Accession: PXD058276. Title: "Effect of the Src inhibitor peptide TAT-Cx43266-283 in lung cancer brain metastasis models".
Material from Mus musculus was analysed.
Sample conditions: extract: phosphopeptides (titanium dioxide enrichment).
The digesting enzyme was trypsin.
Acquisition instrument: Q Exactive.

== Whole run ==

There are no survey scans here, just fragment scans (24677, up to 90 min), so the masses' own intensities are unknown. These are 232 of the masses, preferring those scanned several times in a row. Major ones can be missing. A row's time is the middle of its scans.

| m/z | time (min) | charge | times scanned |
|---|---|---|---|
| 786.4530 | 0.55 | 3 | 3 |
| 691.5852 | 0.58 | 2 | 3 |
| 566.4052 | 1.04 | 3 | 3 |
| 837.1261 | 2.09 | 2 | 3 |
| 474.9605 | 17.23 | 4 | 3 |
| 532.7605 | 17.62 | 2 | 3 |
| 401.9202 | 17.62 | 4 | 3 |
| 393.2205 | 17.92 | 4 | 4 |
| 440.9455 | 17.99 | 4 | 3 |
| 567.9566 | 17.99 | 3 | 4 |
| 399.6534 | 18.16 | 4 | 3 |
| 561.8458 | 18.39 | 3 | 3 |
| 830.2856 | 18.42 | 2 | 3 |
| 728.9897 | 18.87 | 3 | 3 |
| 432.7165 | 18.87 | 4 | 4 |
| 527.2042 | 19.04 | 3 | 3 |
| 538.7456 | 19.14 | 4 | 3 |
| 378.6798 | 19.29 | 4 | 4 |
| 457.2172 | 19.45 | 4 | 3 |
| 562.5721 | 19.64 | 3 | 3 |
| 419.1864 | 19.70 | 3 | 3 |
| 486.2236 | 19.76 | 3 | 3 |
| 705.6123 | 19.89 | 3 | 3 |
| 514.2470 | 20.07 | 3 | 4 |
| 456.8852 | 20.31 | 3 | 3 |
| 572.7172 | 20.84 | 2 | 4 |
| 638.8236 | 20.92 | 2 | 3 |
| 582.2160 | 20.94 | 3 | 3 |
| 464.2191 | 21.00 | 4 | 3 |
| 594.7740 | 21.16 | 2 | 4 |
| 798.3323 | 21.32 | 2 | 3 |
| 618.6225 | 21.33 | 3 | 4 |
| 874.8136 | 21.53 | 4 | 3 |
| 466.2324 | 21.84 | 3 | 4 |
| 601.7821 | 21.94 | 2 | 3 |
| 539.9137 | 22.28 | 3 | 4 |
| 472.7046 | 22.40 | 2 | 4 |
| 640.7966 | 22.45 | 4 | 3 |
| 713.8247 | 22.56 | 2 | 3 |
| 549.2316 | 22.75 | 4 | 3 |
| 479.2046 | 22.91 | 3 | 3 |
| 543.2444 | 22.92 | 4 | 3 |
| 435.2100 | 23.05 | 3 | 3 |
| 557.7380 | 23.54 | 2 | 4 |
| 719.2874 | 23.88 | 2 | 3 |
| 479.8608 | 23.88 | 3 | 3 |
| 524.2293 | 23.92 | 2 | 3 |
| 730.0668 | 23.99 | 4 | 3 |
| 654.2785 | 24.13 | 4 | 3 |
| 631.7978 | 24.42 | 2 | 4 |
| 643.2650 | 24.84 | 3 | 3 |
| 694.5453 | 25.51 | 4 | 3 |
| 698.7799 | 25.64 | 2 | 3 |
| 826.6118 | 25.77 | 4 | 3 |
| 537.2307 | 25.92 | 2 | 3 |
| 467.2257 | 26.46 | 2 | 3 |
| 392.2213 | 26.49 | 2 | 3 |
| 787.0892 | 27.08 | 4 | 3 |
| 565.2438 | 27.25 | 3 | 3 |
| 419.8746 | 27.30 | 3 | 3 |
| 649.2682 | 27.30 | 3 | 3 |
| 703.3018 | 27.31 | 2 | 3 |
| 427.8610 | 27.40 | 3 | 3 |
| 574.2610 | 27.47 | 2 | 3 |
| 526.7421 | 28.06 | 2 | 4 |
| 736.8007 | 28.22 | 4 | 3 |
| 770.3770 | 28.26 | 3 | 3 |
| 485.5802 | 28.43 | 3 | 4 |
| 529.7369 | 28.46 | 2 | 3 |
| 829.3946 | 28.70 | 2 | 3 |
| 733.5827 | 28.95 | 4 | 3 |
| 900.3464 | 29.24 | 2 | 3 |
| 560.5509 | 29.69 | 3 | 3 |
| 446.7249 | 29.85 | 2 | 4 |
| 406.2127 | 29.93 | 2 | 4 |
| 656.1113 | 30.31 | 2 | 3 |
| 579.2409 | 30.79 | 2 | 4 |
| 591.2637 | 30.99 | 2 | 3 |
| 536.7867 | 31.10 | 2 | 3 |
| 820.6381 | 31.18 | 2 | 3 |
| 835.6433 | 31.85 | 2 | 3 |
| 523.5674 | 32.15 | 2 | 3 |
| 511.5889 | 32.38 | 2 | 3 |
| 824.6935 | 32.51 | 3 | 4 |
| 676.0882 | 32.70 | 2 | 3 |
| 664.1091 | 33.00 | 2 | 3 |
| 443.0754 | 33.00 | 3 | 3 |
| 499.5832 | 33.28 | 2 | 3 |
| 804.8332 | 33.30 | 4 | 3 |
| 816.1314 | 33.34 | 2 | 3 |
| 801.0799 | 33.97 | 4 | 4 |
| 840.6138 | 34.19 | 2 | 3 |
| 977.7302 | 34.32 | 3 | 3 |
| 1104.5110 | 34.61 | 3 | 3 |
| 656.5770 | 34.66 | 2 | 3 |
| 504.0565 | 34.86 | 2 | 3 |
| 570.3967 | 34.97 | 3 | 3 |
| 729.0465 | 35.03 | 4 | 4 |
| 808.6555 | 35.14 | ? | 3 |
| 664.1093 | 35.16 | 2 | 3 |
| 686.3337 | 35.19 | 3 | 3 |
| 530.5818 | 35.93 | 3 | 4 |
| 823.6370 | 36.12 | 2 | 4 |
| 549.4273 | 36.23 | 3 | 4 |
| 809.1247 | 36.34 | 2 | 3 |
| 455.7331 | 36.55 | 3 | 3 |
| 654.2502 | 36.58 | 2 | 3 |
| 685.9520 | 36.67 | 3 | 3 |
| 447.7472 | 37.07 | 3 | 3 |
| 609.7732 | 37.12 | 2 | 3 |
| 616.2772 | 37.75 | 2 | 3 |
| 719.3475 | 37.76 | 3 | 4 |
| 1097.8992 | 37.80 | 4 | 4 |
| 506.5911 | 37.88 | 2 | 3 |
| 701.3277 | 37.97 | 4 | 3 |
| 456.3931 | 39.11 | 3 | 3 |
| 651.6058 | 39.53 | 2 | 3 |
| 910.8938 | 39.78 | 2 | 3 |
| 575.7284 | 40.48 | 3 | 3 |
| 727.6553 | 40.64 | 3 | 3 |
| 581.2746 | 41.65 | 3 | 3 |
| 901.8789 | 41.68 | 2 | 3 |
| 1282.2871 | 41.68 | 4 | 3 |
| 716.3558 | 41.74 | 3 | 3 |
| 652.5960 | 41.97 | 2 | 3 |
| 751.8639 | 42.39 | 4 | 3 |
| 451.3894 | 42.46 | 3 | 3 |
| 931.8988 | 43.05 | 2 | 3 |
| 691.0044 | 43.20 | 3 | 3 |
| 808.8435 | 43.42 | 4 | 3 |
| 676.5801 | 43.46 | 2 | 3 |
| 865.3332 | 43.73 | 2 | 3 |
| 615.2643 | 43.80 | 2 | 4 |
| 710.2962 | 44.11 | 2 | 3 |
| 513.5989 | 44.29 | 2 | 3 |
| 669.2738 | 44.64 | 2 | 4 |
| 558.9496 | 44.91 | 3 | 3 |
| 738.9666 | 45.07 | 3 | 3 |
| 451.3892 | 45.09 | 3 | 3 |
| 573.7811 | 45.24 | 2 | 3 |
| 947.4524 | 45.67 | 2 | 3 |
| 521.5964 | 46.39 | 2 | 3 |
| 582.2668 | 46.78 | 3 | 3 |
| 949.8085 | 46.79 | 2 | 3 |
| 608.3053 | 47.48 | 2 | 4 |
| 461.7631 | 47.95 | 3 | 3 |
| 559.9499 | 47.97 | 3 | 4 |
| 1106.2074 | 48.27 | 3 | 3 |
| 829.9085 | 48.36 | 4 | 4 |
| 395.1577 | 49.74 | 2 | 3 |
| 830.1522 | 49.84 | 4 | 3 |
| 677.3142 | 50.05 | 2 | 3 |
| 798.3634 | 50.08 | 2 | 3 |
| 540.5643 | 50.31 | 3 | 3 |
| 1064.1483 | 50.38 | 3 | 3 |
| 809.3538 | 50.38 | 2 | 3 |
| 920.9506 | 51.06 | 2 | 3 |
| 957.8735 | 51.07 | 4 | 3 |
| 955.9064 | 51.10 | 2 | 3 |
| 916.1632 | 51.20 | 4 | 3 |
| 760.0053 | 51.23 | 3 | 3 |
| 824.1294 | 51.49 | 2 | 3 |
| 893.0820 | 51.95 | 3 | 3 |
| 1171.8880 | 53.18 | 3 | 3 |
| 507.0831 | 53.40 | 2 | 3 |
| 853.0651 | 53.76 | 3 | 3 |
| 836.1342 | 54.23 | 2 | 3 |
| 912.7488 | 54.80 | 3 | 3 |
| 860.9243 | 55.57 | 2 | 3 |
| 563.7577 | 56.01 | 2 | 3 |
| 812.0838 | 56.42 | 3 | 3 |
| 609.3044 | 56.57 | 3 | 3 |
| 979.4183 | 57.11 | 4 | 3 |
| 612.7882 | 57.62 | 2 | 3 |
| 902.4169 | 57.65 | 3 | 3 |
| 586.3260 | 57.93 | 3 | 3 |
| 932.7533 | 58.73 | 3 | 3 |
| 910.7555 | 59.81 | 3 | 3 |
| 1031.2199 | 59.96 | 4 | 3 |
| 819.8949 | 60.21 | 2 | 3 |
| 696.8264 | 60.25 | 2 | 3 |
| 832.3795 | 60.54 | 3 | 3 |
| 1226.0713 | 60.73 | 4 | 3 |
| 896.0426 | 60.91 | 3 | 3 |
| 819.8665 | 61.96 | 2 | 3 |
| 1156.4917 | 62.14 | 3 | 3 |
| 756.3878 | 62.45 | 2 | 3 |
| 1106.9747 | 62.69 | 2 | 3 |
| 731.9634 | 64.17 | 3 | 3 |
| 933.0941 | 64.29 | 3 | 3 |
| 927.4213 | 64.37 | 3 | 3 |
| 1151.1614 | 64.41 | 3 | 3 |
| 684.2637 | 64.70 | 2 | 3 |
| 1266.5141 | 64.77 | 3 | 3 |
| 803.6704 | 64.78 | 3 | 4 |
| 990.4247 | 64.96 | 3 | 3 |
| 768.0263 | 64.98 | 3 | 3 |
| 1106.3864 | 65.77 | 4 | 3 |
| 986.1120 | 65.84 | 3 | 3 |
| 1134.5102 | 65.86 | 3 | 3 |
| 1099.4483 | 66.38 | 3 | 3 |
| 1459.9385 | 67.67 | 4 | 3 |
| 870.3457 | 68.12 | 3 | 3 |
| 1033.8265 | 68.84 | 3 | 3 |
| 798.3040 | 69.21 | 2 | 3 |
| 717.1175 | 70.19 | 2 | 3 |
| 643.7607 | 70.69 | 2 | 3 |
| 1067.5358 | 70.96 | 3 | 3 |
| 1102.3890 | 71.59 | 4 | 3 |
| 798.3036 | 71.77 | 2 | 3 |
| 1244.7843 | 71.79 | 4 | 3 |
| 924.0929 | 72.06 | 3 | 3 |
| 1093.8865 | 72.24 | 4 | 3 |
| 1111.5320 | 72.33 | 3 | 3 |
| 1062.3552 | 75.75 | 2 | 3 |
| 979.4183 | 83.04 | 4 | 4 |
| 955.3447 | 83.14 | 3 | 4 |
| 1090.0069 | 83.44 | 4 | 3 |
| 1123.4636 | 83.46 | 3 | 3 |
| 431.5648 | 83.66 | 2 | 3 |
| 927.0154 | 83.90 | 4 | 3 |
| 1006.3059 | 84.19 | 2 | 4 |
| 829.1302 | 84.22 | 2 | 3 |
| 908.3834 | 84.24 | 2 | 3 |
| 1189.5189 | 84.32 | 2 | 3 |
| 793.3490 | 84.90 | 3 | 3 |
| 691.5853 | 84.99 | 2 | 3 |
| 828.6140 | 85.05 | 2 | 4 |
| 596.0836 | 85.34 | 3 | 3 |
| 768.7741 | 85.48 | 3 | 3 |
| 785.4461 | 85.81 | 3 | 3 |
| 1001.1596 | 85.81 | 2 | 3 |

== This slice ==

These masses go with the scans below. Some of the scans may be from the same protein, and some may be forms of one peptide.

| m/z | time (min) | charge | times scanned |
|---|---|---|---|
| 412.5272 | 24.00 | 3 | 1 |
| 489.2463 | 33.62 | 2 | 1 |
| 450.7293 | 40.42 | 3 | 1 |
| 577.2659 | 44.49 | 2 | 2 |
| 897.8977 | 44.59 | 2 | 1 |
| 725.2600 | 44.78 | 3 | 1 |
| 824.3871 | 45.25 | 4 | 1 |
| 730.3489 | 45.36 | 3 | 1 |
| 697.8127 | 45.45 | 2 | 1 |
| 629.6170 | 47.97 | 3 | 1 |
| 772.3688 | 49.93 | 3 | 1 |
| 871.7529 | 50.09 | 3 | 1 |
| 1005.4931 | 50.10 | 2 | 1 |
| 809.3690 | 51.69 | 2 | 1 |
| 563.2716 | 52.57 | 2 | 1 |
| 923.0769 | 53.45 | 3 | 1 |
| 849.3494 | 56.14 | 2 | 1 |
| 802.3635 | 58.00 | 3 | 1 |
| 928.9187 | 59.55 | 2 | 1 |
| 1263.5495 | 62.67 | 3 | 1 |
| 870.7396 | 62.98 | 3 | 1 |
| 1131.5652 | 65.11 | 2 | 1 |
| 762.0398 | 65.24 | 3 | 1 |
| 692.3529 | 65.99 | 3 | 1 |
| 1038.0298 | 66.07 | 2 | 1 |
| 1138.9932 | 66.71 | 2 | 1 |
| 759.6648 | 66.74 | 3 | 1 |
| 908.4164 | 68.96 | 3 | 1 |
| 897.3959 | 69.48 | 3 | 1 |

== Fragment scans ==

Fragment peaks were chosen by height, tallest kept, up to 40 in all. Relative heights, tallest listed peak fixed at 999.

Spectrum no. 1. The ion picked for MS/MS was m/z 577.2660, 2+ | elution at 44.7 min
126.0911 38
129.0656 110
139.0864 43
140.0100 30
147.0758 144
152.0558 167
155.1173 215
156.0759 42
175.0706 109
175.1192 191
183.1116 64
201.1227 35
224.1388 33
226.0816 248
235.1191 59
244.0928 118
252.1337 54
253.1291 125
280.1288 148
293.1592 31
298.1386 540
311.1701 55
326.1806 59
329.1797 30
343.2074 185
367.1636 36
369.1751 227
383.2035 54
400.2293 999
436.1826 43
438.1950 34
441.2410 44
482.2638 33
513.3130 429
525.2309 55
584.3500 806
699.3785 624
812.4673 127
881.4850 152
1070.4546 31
Matches:
- SSS[+79.9663]LDALGPAR [0.99]
Source protein: Uncharacterized protein C1orf198 homolog (Q8C3W1)
Explained peaks: y1 175.1192, y3 343.2074, y4 400.2293, y5 513.3130, y6 584.3500, y7 699.3785, y8 812.4673, b2 175.0706, y3-17 326.1806, y4-17 383.2035, y9-98 881.4850, y9-98(2+) 441.2410, y10-17(2+) 525.2309, b3-98 244.0928, a2 147.0758

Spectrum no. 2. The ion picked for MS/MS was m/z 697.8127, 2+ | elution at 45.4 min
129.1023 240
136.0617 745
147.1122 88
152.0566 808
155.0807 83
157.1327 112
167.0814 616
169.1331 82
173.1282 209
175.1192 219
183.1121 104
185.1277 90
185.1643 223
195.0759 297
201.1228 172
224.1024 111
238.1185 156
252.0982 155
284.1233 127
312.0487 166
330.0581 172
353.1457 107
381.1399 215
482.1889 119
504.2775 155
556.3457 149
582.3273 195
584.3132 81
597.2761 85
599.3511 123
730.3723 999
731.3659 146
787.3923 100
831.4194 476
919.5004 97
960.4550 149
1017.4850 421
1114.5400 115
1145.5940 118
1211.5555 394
Matches:
- LS[+79.9663]PGETPEESLR [0.99]
Source protein: Phostensin (Ppp1r18, Q8BQ30)
Explained peaks: y1 175.1192, y4 504.2775, y6 730.3723, y7 831.4194, y8 960.4550, y9 1017.4850, y10 1114.5400, b2-98 183.1121, internal PGE 284.1233

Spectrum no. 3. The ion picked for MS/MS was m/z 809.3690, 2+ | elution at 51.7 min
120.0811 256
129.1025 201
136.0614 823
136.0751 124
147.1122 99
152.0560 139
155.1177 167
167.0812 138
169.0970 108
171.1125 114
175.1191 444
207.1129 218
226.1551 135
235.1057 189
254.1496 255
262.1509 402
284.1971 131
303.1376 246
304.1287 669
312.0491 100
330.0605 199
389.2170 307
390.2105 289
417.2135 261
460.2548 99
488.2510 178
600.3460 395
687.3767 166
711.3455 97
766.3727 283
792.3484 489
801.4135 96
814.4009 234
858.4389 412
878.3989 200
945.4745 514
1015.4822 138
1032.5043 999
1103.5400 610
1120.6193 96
Matches:
- SFS[+79.9663]LASSGNSPISQR [0.95]
Source protein: Oxysterol-binding protein-related protein 11 (Osbpl11, Q8CI95)
Explained peaks: y1 175.1191, y3 390.2105, y5 600.3460, y6 687.3767, y7 801.4135, y8 858.4389, y9 945.4745, y10 1032.5043, y11 1103.5400, b2 235.1057, y10-17 1015.4822, b3-98 304.1287, b4-98 417.2135, b5-98 488.2510, a2 207.1129, imm. F 120.0811

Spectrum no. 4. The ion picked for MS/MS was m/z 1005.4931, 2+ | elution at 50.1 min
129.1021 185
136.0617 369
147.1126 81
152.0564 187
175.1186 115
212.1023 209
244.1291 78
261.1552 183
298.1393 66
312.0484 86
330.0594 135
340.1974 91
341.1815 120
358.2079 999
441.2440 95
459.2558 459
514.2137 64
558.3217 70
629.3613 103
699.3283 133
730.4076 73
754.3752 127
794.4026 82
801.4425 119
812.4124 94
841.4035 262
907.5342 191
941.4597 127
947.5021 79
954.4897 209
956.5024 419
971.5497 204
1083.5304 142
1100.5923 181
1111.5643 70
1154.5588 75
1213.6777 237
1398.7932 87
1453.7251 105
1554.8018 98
Matches:
- VS[+79.9663]ESEGKLEGLATAVTPNK [0.50]
- VSES[+79.9663]EGKLEGLATAVTPNK [0.50]
Localization is not certain.
Source protein: Oxysterol-binding protein-related protein 11 (Osbpl11, Q8CI95)
Explained peaks (best match): y1 147.1126, y2 261.1552, y3 358.2079, y4 459.2558, y5 558.3217, y6 629.3613, y7 730.4076, y8 801.4425, y10 971.5497, y11 1100.5923, y12 1213.6777, y14 1398.7932, y1-18 129.1021, y2-17 244.1291, y3-18 340.1974, y3-17 341.1815, y4-18 441.2440, b3-98 298.1393, b5-98 514.2137, b7-98 699.3283, b8-98 812.4124, b9-98 941.4597, b11-98 1111.5643, b16-98 1554.8018, prec-98(2+) 956.5024, internal PN 212.1023

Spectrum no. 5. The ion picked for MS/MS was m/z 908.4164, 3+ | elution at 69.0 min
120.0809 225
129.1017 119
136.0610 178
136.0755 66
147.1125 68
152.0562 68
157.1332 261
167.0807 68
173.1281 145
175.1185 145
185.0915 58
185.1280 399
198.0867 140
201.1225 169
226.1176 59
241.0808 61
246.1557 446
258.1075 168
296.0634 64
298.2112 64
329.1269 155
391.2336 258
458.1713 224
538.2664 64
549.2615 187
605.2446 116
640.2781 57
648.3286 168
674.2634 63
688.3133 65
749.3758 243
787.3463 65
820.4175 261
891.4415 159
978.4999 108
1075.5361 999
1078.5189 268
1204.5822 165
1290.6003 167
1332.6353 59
Matches:
- S[+79.9663]QMEFSISSLSIQEPSAATVTSDAR with an M+1 precursor [0.98]
Source protein: Uncharacterized protein C1orf198 homolog (Q8C3W1)
Explained peaks: y1 175.1185, y2 246.1557, y5 549.2615, y6 648.3286, y7 749.3758, y8 820.4175, y11 1075.5361, y11(2+) 538.2664, y12 1204.5822, y13 1332.6353, b2 296.0634, b2-98 198.0867, b3-98 329.1269, b4-98 458.1713, internal PS-18 167.0807, internal SI-28 173.1281, internal PS 185.0915, internal SI 201.1225, internal QE 258.1075, imm. F 120.0809

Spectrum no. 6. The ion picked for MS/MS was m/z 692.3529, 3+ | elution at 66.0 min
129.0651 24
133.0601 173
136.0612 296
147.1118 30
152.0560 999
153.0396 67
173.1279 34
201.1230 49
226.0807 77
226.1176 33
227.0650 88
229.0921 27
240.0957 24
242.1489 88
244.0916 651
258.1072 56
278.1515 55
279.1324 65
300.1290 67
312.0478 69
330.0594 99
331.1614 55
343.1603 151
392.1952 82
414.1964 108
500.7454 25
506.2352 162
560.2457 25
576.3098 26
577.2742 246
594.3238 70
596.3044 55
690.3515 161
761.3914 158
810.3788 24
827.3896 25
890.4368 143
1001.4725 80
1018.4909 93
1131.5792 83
Matches:
- DQVASLSSGVIQEALANNMK [0.99]
Source protein: Microtubule-actin cross-linking factor 1, isoforms 1/2/3/4 (Macf1, Q9QXZ0)
Explained peaks: y1 147.1118, y2 278.1515, y3 392.1952, y4 506.2352, y5 577.2742, y6 690.3515, y7 761.3914, y8 890.4368, y9 1018.4909, y10 1131.5792, b2 244.0916, b3 343.1603, b4 414.1964, y5-17 560.2457, y9-17 1001.4725, y9-18(2+) 500.7454, b2-18 226.0807, b2-17 227.0650, b6-18 596.3044, b9-18 827.3896, internal SL-28 173.1279, internal SL 201.1230, internal NN 229.0921, internal QE-18 240.0957, internal IQ 242.1489, internal QE 258.1072, internal ANN 300.1290, internal SSGV 331.1614

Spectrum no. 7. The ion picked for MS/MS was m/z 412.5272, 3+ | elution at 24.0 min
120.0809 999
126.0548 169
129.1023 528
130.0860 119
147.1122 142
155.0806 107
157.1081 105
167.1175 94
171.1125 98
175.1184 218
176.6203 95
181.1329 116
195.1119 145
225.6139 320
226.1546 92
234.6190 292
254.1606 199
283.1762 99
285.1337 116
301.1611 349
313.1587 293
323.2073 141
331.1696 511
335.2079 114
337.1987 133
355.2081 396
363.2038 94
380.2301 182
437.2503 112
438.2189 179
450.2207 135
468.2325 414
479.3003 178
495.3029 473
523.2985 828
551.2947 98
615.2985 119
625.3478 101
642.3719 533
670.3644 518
Matches:
- RPTPAFHSS[+79.9663]R [0.60]
- RPTPAFHS[+79.9663]SR [0.40]
Localization is not certain.
Source protein: Microtubule-actin cross-linking factor 1, isoforms 1/2/3/4 (Macf1, Q9QXZ0)
Explained peaks (best match): y1 175.1184, b2 254.1606, b3 355.2081, b5 523.2985, b6 670.3644, y1-18 157.1081, y3-98 331.1696, y4-98 468.2325, y4-98(2+) 234.6190, y5-98 615.2985, b3-18 337.1987, a5 495.3029, a6 642.3719, internal FH 285.1337, imm. F 120.0809

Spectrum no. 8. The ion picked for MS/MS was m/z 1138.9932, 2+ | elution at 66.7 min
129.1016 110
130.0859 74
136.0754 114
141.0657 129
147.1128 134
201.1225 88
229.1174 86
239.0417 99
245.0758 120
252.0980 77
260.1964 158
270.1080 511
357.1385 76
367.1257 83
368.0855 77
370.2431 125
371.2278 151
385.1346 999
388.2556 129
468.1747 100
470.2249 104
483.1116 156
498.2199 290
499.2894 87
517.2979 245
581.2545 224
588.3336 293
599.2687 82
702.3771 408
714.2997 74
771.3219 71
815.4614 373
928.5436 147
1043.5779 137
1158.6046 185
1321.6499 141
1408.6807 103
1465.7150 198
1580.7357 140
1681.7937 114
Matches:
- S[+79.9663]AEDLTDGSYDDILNAEQLK [0.99]
Source protein: Armadillo repeat-containing protein 10 (Armc10, Q9D0L7)
Explained peaks: y1 147.1128, y2 260.1964, y3 388.2556, y4 517.2979, y5 588.3336, y6 702.3771, y7 815.4614, y8 928.5436, y9 1043.5779, y10 1158.6046, y11 1321.6499, y12 1408.6807, y13 1465.7150, y14 1580.7357, y15 1681.7937, b2 239.0417, b3 368.0855, b4 483.1116, y1-18 129.1016, y1-17 130.0859, y3-18 370.2431, y3-17 371.2278, y4-18 499.2894, b2-98 141.0657, b3-98 270.1080, b4-98 385.1346, b5-98 498.2199, b6-98 599.2687, b7-98 714.2997, b8-98 771.3219, internal DL-28 201.1225, internal DL 229.1174, internal ED 245.0758, imm. Y 136.0754

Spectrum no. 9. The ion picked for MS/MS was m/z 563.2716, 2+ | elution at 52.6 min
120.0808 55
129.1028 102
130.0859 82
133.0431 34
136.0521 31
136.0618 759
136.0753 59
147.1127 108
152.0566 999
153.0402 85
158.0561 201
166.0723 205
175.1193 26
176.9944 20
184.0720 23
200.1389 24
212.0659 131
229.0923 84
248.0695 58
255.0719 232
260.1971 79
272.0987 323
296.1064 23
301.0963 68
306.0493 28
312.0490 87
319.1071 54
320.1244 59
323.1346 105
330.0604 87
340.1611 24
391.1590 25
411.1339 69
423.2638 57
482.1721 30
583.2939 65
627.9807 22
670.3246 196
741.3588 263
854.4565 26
Matches:
- [+43.0058]-NNLASC[+57.0215]YLK [0.90]
Source protein: Kinesin light chain (Klc2, Q91YS4) (or a close relative)
Explained peaks: y1 147.1127, y2 260.1971, y3 423.2638, y4 583.2939, y5 670.3246, y6 741.3588, b1 158.0561, b2 272.0987, y1-18 129.1028, y1-17 130.0859, b2-17 255.0719, internal ASC[+57.0215]-18 301.0963, internal ASC[+57.0215] 319.1071, internal SC[+57.0215]Y 411.1339, internal ASC[+57.0215]Y 482.1721, imm. C(cam) 133.0431, imm. Y 136.0753

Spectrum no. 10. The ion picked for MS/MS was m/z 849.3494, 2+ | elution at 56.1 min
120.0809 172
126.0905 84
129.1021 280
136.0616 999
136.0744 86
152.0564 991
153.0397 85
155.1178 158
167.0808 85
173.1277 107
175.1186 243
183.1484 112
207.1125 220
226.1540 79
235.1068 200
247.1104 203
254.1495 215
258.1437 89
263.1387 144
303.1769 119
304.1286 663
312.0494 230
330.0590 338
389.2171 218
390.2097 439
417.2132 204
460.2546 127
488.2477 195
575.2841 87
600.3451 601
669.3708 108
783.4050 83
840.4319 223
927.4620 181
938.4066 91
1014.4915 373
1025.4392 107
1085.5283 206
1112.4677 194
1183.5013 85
Relative to scan 3, this peptide measures about 79.96 Da heavier. The peaks in common include that scan's b2, y1, y3 and y5. Moved by the same mass: scan 3's y8 to 938.4066, y9 to 1025.4392, y10 to 1112.4677, y11 to 1183.5013.
Matches:
- SFS[+79.9663]LASSGNS[+79.9663]PISQR [0.95]
Source protein: Oxysterol-binding protein-related protein 11 (Osbpl11, Q8CI95)
Explained peaks: y1 175.1186, y2 303.1769, y3 390.2097, y5 600.3451, y8 938.4066, y9 1025.4392, y10 1112.4677, y11 1183.5013, b2 235.1068, y6-98 669.3708, y7-98 783.4050, y8-98 840.4319, y9-98 927.4620, y10-98 1014.4915, y11-98 1085.5283, b3-98 304.1286, b4-98 417.2132, b5-98 488.2477, b6-98 575.2841, a2 207.1125, imm. F 120.0809

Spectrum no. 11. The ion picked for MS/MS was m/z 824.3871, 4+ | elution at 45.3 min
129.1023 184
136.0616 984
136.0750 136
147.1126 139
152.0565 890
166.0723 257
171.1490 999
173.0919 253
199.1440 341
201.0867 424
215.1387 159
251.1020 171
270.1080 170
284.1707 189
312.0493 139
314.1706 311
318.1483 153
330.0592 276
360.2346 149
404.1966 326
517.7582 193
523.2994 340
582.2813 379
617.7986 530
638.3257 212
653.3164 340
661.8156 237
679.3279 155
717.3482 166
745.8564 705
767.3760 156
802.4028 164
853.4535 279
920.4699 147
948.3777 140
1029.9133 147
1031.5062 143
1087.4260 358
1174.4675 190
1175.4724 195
Matches:
- RQQHEQLNEAAQGILTGPGDMS[+79.9663]PSASQVHK [0.85]
Source protein: Microtubule-actin cross-linking factor 1, isoforms 1/2/3/4 (Macf1, Q9QXZ0)
Explained peaks: y1 147.1126, y2 284.1707, y8 853.4535, b5 679.3279, b6(2+) 404.1966, b7 920.4699, b8(2+) 517.7582, b9(2+) 582.2813, b10(2+) 617.7986, b11(2+) 653.3164, b12(2+) 717.3482, b13(2+) 745.8564, b14(2+) 802.4028, y1-18 129.1023, y13-98(2+) 661.8156, internal PGD 270.1080

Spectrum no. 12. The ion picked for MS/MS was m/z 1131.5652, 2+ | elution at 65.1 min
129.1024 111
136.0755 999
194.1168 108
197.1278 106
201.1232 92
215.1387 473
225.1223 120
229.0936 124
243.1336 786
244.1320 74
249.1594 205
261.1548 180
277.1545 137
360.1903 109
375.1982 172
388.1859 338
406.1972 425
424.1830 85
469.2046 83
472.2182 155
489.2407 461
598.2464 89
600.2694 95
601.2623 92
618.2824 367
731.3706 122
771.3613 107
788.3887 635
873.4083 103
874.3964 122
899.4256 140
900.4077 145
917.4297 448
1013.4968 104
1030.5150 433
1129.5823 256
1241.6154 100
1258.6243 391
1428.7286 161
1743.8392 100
Matches:
- ELYLSNNGIEVIEGLENNNK [0.99]
Source protein: Protein phosphatase 1 regulatory subunit 7 (Ppp1r7, Q3UM45)
Explained peaks: y2 261.1548, y3 375.1982, y4 489.2407, y5 618.2824, y6 731.3706, y7 788.3887, y8 917.4297, y9 1030.5150, y10 1129.5823, y11 1258.6243, y13 1428.7286, y16 1743.8392, b2 243.1336, b3 406.1972, y1-18 129.1024, y2-17 244.1320, y4-17 472.2182, y5-18 600.2694, y5-17 601.2623, y7-17 771.3613, y8-18 899.4256, y8-17 900.4077, y9-17 1013.4968, b2-18 225.1223, b3-18 388.1859, b8-18 873.4083, b8-17 874.3964, a2 215.1387, internal LS 201.1232, internal NN 229.0936, internal LY-28 249.1594, internal LY 277.1545, imm. Y 136.0755

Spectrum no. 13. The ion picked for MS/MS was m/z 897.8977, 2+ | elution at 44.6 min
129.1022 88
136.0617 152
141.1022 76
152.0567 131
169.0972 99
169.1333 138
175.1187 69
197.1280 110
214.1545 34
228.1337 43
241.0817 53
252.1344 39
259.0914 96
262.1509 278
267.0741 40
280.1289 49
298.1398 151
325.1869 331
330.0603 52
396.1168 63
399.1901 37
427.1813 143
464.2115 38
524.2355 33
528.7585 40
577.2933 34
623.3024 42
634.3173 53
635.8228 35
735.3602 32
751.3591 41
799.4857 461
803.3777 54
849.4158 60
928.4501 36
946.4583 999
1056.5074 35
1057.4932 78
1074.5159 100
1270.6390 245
Matches:
- S[+79.9663]VEEPVQPGGTGLSDSR [0.99]
Source protein: Kinesin light chain (Klc2, Q91YS4)
Explained peaks: y1 175.1187, y2 262.1509, y4 464.2115, y5 577.2933, y6 634.3173, y7 735.3602, y10 946.4583, y11 1074.5159, y13 1270.6390, y13(2+) 635.8228, b2 267.0741, b3 396.1168, y10-18 928.4501, y11-18 1056.5074, y11-17 1057.4932, y11-18(2+) 528.7585, b2-98 169.0972, b3-98 298.1398, b4-98 427.1813, b5-98 524.2355, b6-98 623.3024, b7-98 751.3591, internal PV-28 169.1333, internal PV 197.1280, internal VQ 228.1337, internal EE-18 241.0817, internal EE 259.0914, internal PVQ 325.1869

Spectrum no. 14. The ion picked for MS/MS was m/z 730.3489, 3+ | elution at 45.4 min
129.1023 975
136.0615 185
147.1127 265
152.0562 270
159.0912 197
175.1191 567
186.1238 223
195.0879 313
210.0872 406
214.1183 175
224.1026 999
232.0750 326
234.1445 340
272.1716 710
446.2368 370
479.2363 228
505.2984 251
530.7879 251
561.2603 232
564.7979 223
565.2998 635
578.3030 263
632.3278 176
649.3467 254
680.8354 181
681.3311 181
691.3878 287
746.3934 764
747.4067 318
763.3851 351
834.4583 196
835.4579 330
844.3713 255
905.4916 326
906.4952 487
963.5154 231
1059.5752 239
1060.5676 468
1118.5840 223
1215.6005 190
Matches:
- HGGGGIVANLSEQS[+79.9663]LKDGVDR [0.90]
- HGGGGIVANLS[+79.9663]EQSLKDGVDR [0.10]
Localization is not certain.
Source protein: Protein phosphatase 1 regulatory subunit 7 (Ppp1r7, Q3UM45)
Explained peaks (best match): y1 175.1191, y4 446.2368, y5 561.2603, b2 195.0879, b6 479.2363, b7 578.3030, b8 649.3467, b9 763.3851, y11-98 1215.6005

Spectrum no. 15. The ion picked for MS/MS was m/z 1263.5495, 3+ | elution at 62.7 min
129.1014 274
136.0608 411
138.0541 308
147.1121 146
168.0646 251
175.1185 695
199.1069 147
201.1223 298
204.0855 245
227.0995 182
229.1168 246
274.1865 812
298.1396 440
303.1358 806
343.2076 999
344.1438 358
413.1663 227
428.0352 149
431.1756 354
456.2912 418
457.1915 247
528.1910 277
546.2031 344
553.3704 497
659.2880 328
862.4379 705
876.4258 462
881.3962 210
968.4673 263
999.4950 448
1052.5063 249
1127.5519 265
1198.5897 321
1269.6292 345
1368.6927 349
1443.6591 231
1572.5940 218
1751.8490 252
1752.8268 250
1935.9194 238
Matches:
- DSLDDLFPNEDEQS[+79.9663]PAPSPGGGDVAAQHGGYEIPAR [0.90]
Source protein: Kinesin light chain (Klc2, Q91YS4)
Explained peaks: y1 175.1185, y3 343.2076, y4 456.2912, y8 862.4379, y9 999.4950, y10 1127.5519, y11 1198.5897, y12 1269.6292, y13 1368.6927, y18 1751.8490, y18(2+) 876.4258, y20 1935.9194, y20(2+) 968.4673, y22(2+) 1052.5063, b4 431.1756, b5 546.2031, b6 659.2880, b3-18 298.1396, b4-18 413.1663, b5-18 528.1910, internal SL 201.1223, internal LD 229.1168, internal LDD 344.1438

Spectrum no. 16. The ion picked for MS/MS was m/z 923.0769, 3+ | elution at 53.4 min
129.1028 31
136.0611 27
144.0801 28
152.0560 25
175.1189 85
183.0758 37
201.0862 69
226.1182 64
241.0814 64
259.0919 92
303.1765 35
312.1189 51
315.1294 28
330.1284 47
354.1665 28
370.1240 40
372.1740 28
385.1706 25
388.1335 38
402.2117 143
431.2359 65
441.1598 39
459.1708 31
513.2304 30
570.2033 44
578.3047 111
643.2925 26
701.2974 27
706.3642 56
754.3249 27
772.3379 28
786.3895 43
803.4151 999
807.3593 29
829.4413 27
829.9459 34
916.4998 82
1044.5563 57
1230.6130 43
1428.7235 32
Matches:
- EAEEELAASGGQS[+79.9663]PTGEQIPQFQQR [0.80]
- EAEEELAAS[+79.9663]GGQSPTGEQIPQFQQR [0.20]
Localization is not certain.
Source protein: Microtubule-actin cross-linking factor 1, isoforms 1/2/3/4 (Macf1, Q9QXZ0)
Explained peaks (best match): y1 175.1189, y2 303.1765, y3 431.2359, y4 578.3047, y5 706.3642, y6 803.4151, y6(2+) 402.2117, y7 916.4998, y8 1044.5563, y10 1230.6130, y12 1428.7235, b2 201.0862, b3 330.1284, b4 459.1708, b6 701.2974, b7 772.3379, y6-17 786.3895, b2-18 183.0758, b3-18 312.1189, b4-18 441.1598, b5-18 570.2033, b7-18 754.3249, internal PQ 226.1182, internal EE-18 241.0814, internal EE 259.0919, internal GEQ 315.1294, internal EEL-18 354.1665, internal EEE-18 370.1240, internal EEL 372.1740, internal PTGE 385.1706, internal EEE 388.1335, internal PTGEQ 513.2304

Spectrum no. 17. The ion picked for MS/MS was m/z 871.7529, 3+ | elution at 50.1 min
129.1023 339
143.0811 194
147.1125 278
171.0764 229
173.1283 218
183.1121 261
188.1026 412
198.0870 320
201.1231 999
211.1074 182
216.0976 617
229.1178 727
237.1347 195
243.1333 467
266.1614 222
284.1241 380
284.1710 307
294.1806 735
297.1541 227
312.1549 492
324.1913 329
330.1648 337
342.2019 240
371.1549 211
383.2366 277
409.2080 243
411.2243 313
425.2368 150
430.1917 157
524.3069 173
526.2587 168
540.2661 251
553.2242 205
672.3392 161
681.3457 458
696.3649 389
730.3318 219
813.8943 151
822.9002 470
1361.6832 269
Matches:
- EVLESILSPGEPGDQKAS[+79.9663]PTDVHK [0.90]
Source protein: Phostensin (Ppp1r18, Q8BQ30)
Explained peaks: y1 147.1125, y2 284.1710, y3 383.2366, y6 696.3649, y13(2+) 730.3318, b2 229.1178, b3 342.2019, y1-18 129.1023, y2-18 266.1614, y13-98 1361.6832, y13-98(2+) 681.3457, y16-98(2+) 822.9002, b2-18 211.1074, b3-18 324.1913, b5-18 540.2661, a2 201.1231, internal VH 237.1347, internal LE 243.1333, internal PGE 284.1241, internal LES-18 312.1549, internal LES 330.1648, internal SPGE 371.1549, internal PGDQK 526.2587, internal PGEPGD 553.2242

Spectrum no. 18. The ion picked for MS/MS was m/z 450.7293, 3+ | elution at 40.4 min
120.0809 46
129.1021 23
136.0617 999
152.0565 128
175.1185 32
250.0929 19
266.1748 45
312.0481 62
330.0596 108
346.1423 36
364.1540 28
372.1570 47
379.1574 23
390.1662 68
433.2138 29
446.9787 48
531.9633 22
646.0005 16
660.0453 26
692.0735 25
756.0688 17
Matches: no peptide assigned

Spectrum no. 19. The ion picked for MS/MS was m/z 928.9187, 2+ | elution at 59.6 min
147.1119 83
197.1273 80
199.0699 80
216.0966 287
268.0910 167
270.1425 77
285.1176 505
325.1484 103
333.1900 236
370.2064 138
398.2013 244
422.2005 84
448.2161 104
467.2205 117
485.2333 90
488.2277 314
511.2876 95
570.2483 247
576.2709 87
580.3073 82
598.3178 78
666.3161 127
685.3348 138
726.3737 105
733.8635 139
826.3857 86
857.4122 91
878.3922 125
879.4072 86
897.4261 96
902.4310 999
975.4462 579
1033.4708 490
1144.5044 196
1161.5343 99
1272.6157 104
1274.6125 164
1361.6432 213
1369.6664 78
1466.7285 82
Matches:
- SQS[+79.9663]LSLQMPTQQDWK [0.98]
Source protein: AMP deaminase 3 (Ampd3, O08739)
Explained peaks: y1 147.1119, y2 333.1900, y3 448.2161, y4 576.2709, y7 902.4310, y8 1033.4708, y9 1161.5343, y10 1274.6125, y11 1361.6432, b2 216.0966, y9-17 1144.5044, b2-17 199.0699, b3-98 285.1176, b4-98 398.2013, b5-98 485.2333, b6-98 598.3178, b7-98 726.3737, b8-98 857.4122, internal PTQQD 570.2483

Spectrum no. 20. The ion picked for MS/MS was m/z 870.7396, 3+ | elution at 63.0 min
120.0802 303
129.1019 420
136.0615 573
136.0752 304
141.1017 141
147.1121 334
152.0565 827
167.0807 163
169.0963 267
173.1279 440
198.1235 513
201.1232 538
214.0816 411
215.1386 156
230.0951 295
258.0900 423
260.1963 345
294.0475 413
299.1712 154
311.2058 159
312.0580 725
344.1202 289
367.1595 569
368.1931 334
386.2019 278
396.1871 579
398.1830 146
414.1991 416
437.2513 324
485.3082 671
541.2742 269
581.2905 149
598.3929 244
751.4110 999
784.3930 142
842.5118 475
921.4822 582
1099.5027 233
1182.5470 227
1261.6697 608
Matches:
- S[+79.9663]GSLSPC[+57.0215]PPGDTLPWNLPLHEQK [0.45]
- SGS[+79.9663]LSPC[+57.0215]PPGDTLPWNLPLHEQK [0.25]
- SGSLS[+79.9663]PC[+57.0215]PPGDTLPWNLPLHEQK [0.20]
Localization is not certain.
Source protein: Microtubule-actin cross-linking factor 1, isoforms 1/2/3/4 (Macf1, Q9QXZ0)
Explained peaks (best match): y1 147.1121, y4 541.2742, y6 751.4110, y10 1261.6697, y16(2+) 921.4822, b3 312.0580, y1-18 129.1019, y3-18 386.2019, b3-98 214.0816, b3-18 294.0475, b5-98 414.1991, internal PPGD 367.1595, internal PWN 398.1830, internal PPGDTL 581.2905

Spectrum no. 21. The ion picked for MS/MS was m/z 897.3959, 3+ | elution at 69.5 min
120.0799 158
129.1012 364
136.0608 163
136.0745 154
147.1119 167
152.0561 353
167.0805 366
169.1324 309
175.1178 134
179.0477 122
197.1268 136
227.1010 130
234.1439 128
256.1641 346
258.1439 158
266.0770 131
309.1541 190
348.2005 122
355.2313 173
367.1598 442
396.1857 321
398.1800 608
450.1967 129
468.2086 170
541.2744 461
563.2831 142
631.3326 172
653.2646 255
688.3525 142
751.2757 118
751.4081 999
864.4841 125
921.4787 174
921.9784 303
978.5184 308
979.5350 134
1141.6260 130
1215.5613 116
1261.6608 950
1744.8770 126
Matches:
- SGS[+79.9663]LS[+79.9663]PC[+57.0215]PPGDTLPWNLPLHEQK [0.45]
- S[+79.9663]GSLS[+79.9663]PC[+57.0215]PPGDTLPWNLPLHEQK [0.35]
- S[+79.9663]GS[+79.9663]LSPC[+57.0215]PPGDTLPWNLPLHEQK [0.05]
Localization is not certain.
Source protein: Microtubule-actin cross-linking factor 1, isoforms 1/2/3/4 (Macf1, Q9QXZ0)
Explained peaks (best match): y1 147.1119, y4 541.2744, y6 751.4081, y7 864.4841, y8 978.5184, y10 1261.6608, y10(2+) 631.3326, y15 1744.8770, y16(2+) 921.4787, y1-18 129.1012, y2-17 258.1439, internal PLH 348.2005, internal PPGD 367.1598, internal PWN 398.1800, internal PPGDT 468.2086, y16(2+) M+1 921.9784

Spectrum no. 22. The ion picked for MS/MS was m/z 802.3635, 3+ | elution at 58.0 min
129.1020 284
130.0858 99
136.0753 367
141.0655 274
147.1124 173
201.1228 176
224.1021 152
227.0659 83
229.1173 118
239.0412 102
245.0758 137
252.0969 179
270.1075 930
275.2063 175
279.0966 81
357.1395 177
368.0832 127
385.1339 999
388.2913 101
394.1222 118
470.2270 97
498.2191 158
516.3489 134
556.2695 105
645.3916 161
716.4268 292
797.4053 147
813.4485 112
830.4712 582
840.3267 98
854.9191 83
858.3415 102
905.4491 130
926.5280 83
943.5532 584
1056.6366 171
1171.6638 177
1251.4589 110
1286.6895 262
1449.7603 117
Relative to scan 8, the neutral mass is about 128.10 Da heavier. Recurring here: that scan's b2, b3 and y1. Moved by the same mass: that scan's y2 to 388.2913 (y3 here), y3 to 516.3489 (y4 here), y4 to 645.3916 (y5 here), y5 to 716.4268 (y6 here), y6 to 830.4712 (y7 here).
Matches:
- S[+79.9663]AEDLTDGSYDDILNAEQLKK [0.99]
Source protein: Armadillo repeat-containing protein 10 (Armc10, Q9D0L7)
Explained peaks: y1 147.1124, y2 275.2063, y3 388.2913, y4 516.3489, y5 645.3916, y6 716.4268, y7 830.4712, y8 943.5532, y9 1056.6366, y10 1171.6638, y11 1286.6895, y12 1449.7603, y14(2+) 797.4053, y15(2+) 854.9191, y16(2+) 905.4491, b2 239.0412, b3 368.0832, y1-18 129.1020, y1-17 130.0858, y7-17 813.4485, y8-17 926.5280, b2-98 141.0655, b3-98 270.1075, b4-98 385.1339, b5-98 498.2191, b9-98 858.3415, b12-98 1251.4589, internal DL-28 201.1228, internal ED-18 227.0659, internal DL 229.1173, internal ED 245.0758, internal YD 279.0966, internal YDD 394.1222, imm. Y 136.0753

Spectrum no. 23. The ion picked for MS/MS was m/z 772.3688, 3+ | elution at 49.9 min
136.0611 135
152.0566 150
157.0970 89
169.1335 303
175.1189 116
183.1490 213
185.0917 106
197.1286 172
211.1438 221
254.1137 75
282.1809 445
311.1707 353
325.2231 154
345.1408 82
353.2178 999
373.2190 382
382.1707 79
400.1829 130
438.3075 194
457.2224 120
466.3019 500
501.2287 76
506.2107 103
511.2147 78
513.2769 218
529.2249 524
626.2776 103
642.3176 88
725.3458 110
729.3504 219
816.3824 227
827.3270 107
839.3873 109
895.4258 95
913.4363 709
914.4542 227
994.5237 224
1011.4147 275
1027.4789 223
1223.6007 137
Matches: no peptide assigned

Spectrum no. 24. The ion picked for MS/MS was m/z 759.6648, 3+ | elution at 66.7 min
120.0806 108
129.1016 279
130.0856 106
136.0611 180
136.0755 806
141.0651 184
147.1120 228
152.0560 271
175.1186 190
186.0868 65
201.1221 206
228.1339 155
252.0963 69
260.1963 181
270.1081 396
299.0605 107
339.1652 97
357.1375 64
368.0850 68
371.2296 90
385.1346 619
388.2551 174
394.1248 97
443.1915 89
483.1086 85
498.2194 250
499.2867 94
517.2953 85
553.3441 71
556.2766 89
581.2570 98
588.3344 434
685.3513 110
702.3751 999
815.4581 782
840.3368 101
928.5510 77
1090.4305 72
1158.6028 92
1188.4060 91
Same neutral mass as scan 8, in a different charge state and at about the same time. Shared peaks include that scan's y2, y3, y4, y5, y6, y7, y8 and y10.
Matches:
- S[+79.9663]AEDLTDGSYDDILNAEQLK [0.99]
Source protein: Armadillo repeat-containing protein 10 (Armc10, Q9D0L7)
Explained peaks: y1 147.1120, y2 260.1963, y3 388.2551, y4 517.2953, y5 588.3344, y6 702.3751, y7 815.4581, y8 928.5510, y10 1158.6028, b3 368.0850, b4 483.1086, y1-18 129.1016, y1-17 130.0856, y3-17 371.2296, y4-18 499.2867, y6-17 685.3513, b2-98 141.0651, b3-98 270.1081, b4-98 385.1346, b5-98 498.2194, internal NA 186.0868, internal LN 228.1339, internal YDD 394.1248, imm. Y 136.0755

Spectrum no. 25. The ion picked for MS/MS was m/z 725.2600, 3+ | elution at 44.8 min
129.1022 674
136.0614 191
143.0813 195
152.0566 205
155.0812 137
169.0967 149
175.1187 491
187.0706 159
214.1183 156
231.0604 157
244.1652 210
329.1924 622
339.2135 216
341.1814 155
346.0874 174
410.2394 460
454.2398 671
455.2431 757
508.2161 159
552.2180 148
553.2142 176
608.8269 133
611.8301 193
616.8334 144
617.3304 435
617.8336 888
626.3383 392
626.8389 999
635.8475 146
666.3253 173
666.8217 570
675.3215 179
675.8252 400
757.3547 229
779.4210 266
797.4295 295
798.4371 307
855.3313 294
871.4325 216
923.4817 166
Matches:
- EADDDEEADDDVSEMPS[+79.9663]PK [0.60]
Source protein: DNA (cytosine-5)-methyltransferase 1 (Dnmt1, P13864), if the peptide is right
Explained peaks: y2 244.1652, y4 508.2161, y7 855.3313, y1-18 129.1022, y4-98 410.2394, y7-98 757.3547

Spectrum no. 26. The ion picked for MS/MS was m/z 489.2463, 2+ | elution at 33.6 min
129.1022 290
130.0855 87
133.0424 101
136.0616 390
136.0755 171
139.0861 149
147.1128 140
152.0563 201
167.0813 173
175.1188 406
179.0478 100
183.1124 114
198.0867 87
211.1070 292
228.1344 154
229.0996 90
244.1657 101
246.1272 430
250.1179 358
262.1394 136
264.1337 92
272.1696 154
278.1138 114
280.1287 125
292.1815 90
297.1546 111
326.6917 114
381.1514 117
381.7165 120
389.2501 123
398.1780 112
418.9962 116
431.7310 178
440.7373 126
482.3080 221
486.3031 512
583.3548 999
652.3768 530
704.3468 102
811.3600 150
Matches:
- VQS[+79.9663]PPLTR [0.98]
Source protein: Bromodomain PHD finger transcription factor (Bptf, A2A654)
Explained peaks: y1 175.1188, y3 389.2501, y4 486.3031, y5 583.3548, y5(2+) 292.1815, b2 228.1344, y6-98 652.3768, y6-98(2+) 326.6917, b2-17 211.1070, b3-98 297.1546

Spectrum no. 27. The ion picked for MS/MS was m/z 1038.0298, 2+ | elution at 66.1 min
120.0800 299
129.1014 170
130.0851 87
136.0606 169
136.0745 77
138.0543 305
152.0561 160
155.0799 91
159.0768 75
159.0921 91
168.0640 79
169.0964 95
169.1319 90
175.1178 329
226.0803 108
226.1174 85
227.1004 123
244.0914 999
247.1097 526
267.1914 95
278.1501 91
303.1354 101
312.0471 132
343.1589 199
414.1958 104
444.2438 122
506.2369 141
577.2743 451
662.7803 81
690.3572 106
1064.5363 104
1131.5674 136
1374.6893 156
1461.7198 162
Same neutral mass as scan 6, at another charge and at about the same time. Shared peaks include scan 6's b2, b3, b4, y2, y4, y5, y6 and y10.
Matches:
- DQVASLSSGVIQEALANNMK [0.99]
Source protein: Microtubule-actin cross-linking factor 1, isoforms 1/2/3/4 (Macf1, Q9QXZ0)
Explained peaks: y2 278.1501, y4 506.2369, y5 577.2743, y6 690.3572, y10 1131.5674, y13 1374.6893, y14 1461.7198, b2 244.0914, b3 343.1589, b4 414.1958, y1-18 129.1014, y1-17 130.0851, b2-18 226.0803, internal AS 159.0768

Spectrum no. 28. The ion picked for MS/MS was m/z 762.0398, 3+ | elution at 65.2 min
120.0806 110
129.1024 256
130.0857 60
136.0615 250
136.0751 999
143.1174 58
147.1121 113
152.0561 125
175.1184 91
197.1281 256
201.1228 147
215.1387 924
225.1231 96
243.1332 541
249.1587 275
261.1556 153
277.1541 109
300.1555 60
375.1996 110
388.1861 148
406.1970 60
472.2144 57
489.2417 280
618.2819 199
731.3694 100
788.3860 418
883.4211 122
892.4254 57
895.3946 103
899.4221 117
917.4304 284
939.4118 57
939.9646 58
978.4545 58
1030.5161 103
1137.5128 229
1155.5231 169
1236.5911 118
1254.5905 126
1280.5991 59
Against scan 12, the neutral mass is about 21.98 Da heavier. Recurring here: scan 12's y2, y3, y4, y5, y6, y7, y8 and y9. Shifted by that mass: that scan's y11 to 1280.5991.
Matches:
- ELYLSNNGIEVIEGLENNNK + a sodium ion in place of a proton (+21.982 Da) (site open) [0.90]
Source protein: Protein phosphatase 1 regulatory subunit 7 (Ppp1r7, Q3UM45)
Explained peaks: y1 147.1121, y2 261.1556, y3 375.1996, y4 489.2417, y5 618.2819, y6 731.3694, y7 788.3860, y8 917.4304, y9 1030.5161, y11 1280.5991, y16(2+) 883.4211, y17(2+) 939.9646, b2 243.1332, b3 406.1970, b10 1155.5231, b11 1254.5905, y1-18 129.1024, y1-17 130.0857, y4-17 472.2144, y8-18 899.4221, b2-18 225.1231, b3-18 388.1861, b10-18 1137.5128, b11-18 1236.5911, a2 215.1387, internal LS 201.1228, internal LY-28 249.1587, internal LY 277.1541, internal IEG 300.1555, imm. Y 136.0751

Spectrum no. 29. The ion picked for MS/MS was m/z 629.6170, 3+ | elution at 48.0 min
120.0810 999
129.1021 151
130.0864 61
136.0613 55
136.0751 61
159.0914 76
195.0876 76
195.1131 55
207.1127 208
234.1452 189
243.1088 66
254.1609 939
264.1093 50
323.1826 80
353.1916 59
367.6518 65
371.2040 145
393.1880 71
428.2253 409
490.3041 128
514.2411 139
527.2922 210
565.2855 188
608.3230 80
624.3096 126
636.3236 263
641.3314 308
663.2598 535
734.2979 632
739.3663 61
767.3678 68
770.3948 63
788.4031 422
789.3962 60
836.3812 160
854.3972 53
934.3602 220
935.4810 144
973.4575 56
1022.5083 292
Matches:
- RPS[+79.9663]QNAMSFFNVGHSK [0.99]
Source protein: Oxysterol-binding protein-related protein 11 (Osbpl11, Q8CI95)
Explained peaks: y2 234.1452, y3 371.2040, y4 428.2253, y5 527.2922, y6 641.3314, y7 788.4031, y8 935.4810, y9 1022.5083, b2 254.1609, b5 663.2598, b6 734.2979, b6(2+) 367.6518, y1-18 129.1021, y1-17 130.0864, y3-18 353.1916, y6-17 624.3096, y7-18 770.3948, b3-98 323.1826, b5-98 565.2855, b6-98 636.3236, b7-98 767.3678, b8-98 854.3972, b8-18 934.3602, internal GH 195.0876, internal QN 243.1088, imm. F 120.0810

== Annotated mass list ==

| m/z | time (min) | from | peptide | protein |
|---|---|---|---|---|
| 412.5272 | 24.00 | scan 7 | RPTPAFHSS[+79.9663]R (site uncertain) | Macf1 |
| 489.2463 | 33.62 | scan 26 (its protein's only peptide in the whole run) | VQS[+79.9663]PPLTR | Bptf (rests on one peptide) |
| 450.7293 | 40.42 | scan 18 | unlabelled | - |
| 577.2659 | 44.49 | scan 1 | SSS[+79.9663]LDALGPAR | Uncharacterized protein C1orf198 homolog (Q8C3W1) |
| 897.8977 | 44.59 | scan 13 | S[+79.9663]VEEPVQPGGTGLSDSR | Klc2 |
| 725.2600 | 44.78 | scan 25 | EADDDEEADDDVSEMPS[+79.9663]PK (uncertain) | Dnmt1, if the peptide is right |
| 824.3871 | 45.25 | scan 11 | RQQHEQLNEAAQGILTGPGDMS[+79.9663]PSASQVHK | Macf1 |
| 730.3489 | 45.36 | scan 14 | HGGGGIVANLSEQS[+79.9663]LKDGVDR (site uncertain) | Ppp1r7 |
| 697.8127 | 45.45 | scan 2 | LS[+79.9663]PGETPEESLR | Ppp1r18 |
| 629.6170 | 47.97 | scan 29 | RPS[+79.9663]QNAMSFFNVGHSK | Osbpl11 |
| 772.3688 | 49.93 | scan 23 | unlabelled | - |
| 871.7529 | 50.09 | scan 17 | EVLESILSPGEPGDQKAS[+79.9663]PTDVHK | Ppp1r18 |
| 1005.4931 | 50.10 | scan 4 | VS[+79.9663]ESEGKLEGLATAVTPNK (site uncertain) | Osbpl11 |
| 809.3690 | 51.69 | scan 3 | SFS[+79.9663]LASSGNSPISQR | Osbpl11 |
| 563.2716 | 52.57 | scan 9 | [+43.0058]-NNLASC[+57.0215]YLK | Klc2 (or a close relative) |
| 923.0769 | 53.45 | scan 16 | EAEEELAASGGQS[+79.9663]PTGEQIPQFQQR (site uncertain) | Macf1 |
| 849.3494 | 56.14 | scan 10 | SFS[+79.9663]LASSGNS[+79.9663]PISQR | Osbpl11 |
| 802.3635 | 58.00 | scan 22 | S[+79.9663]AEDLTDGSYDDILNAEQLKK | Armc10 |
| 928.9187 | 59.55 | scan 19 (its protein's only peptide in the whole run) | SQS[+79.9663]LSLQMPTQQDWK | Ampd3 (rests on one peptide) |
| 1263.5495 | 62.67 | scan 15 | DSLDDLFPNEDEQS[+79.9663]PAPSPGGGDVAAQHGGYEIPAR | Klc2 |
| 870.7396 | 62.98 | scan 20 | S[+79.9663]GSLSPC[+57.0215]PPGDTLPWNLPLHEQK (site uncertain) | Macf1 |
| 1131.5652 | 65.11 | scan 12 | ELYLSNNGIEVIEGLENNNK | Ppp1r7 |
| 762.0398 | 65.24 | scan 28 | ELYLSNNGIEVIEGLENNNK and a sodium ion in place of a proton (+21.982 Da), position not fixed by the fragments | Ppp1r7 |
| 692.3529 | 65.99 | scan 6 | DQVASLSSGVIQEALANNMK | Macf1 |
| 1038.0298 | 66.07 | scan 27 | DQVASLSSGVIQEALANNMK | Macf1 |
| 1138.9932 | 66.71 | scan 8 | S[+79.9663]AEDLTDGSYDDILNAEQLK | Armc10 |
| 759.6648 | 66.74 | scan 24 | S[+79.9663]AEDLTDGSYDDILNAEQLK | Armc10 |
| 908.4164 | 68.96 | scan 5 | S[+79.9663]QMEFSISSLSIQEPSAATVTSDAR with an M+1 precursor | Uncharacterized protein C1orf198 homolog (Q8C3W1) |
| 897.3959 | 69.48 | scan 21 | SGS[+79.9663]LS[+79.9663]PC[+57.0215]PPGDTLPWNLPLHEQK (site uncertain) | Macf1 |

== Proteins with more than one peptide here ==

- Scans 1 and 5: 2 peptides of Uncharacterized protein C1orf198 homolog (Q8C3W1). These scans cover residues 130-154 and 174-184 of its 322 residues.
- Scans 2 and 17: 2 peptides of Phostensin (Ppp1r18, Q8BQ30). These scans cover residues 193-204 and 217-240 of its 594 residues.
- Scans 3, 4, 10 and 29: 3 peptides of Oxysterol-binding protein-related protein 11 (Osbpl11, Q8CI95). These scans cover residues 12-30 and 177-207 of its 751 residues.
- Scans 6, 7, 11, 16, 20, 21 and 27: 5 peptides of Microtubule-actin cross-linking factor 1, isoforms 1/2/3/4 (Macf1, Q9QXZ0). These scans cover residues 31-53, 4100-4119, 4590-4619, 5539-5563 and 7237-7246 of its 7354 residues.
- Scans 8, 22 and 24: 2 peptides of Armadillo repeat-containing protein 10 (Armc10, Q9D0L7). These scans cover residues 43-63 of its 306 residues.
- Scans 9, 13 and 15: 3 peptides of Kinesin light chain (Klc2, Q91YS4). These scans cover residues 162-197, 370-378 and 586-602 of its 619 residues. 1 of the peptides could also come from a close relative.
- Scans 12, 14 and 28: 2 peptides of Protein phosphatase 1 regulatory subunit 7 (Ppp1r7, Q3UM45). These scans cover residues 35-55 and 257-276 of its 361 residues.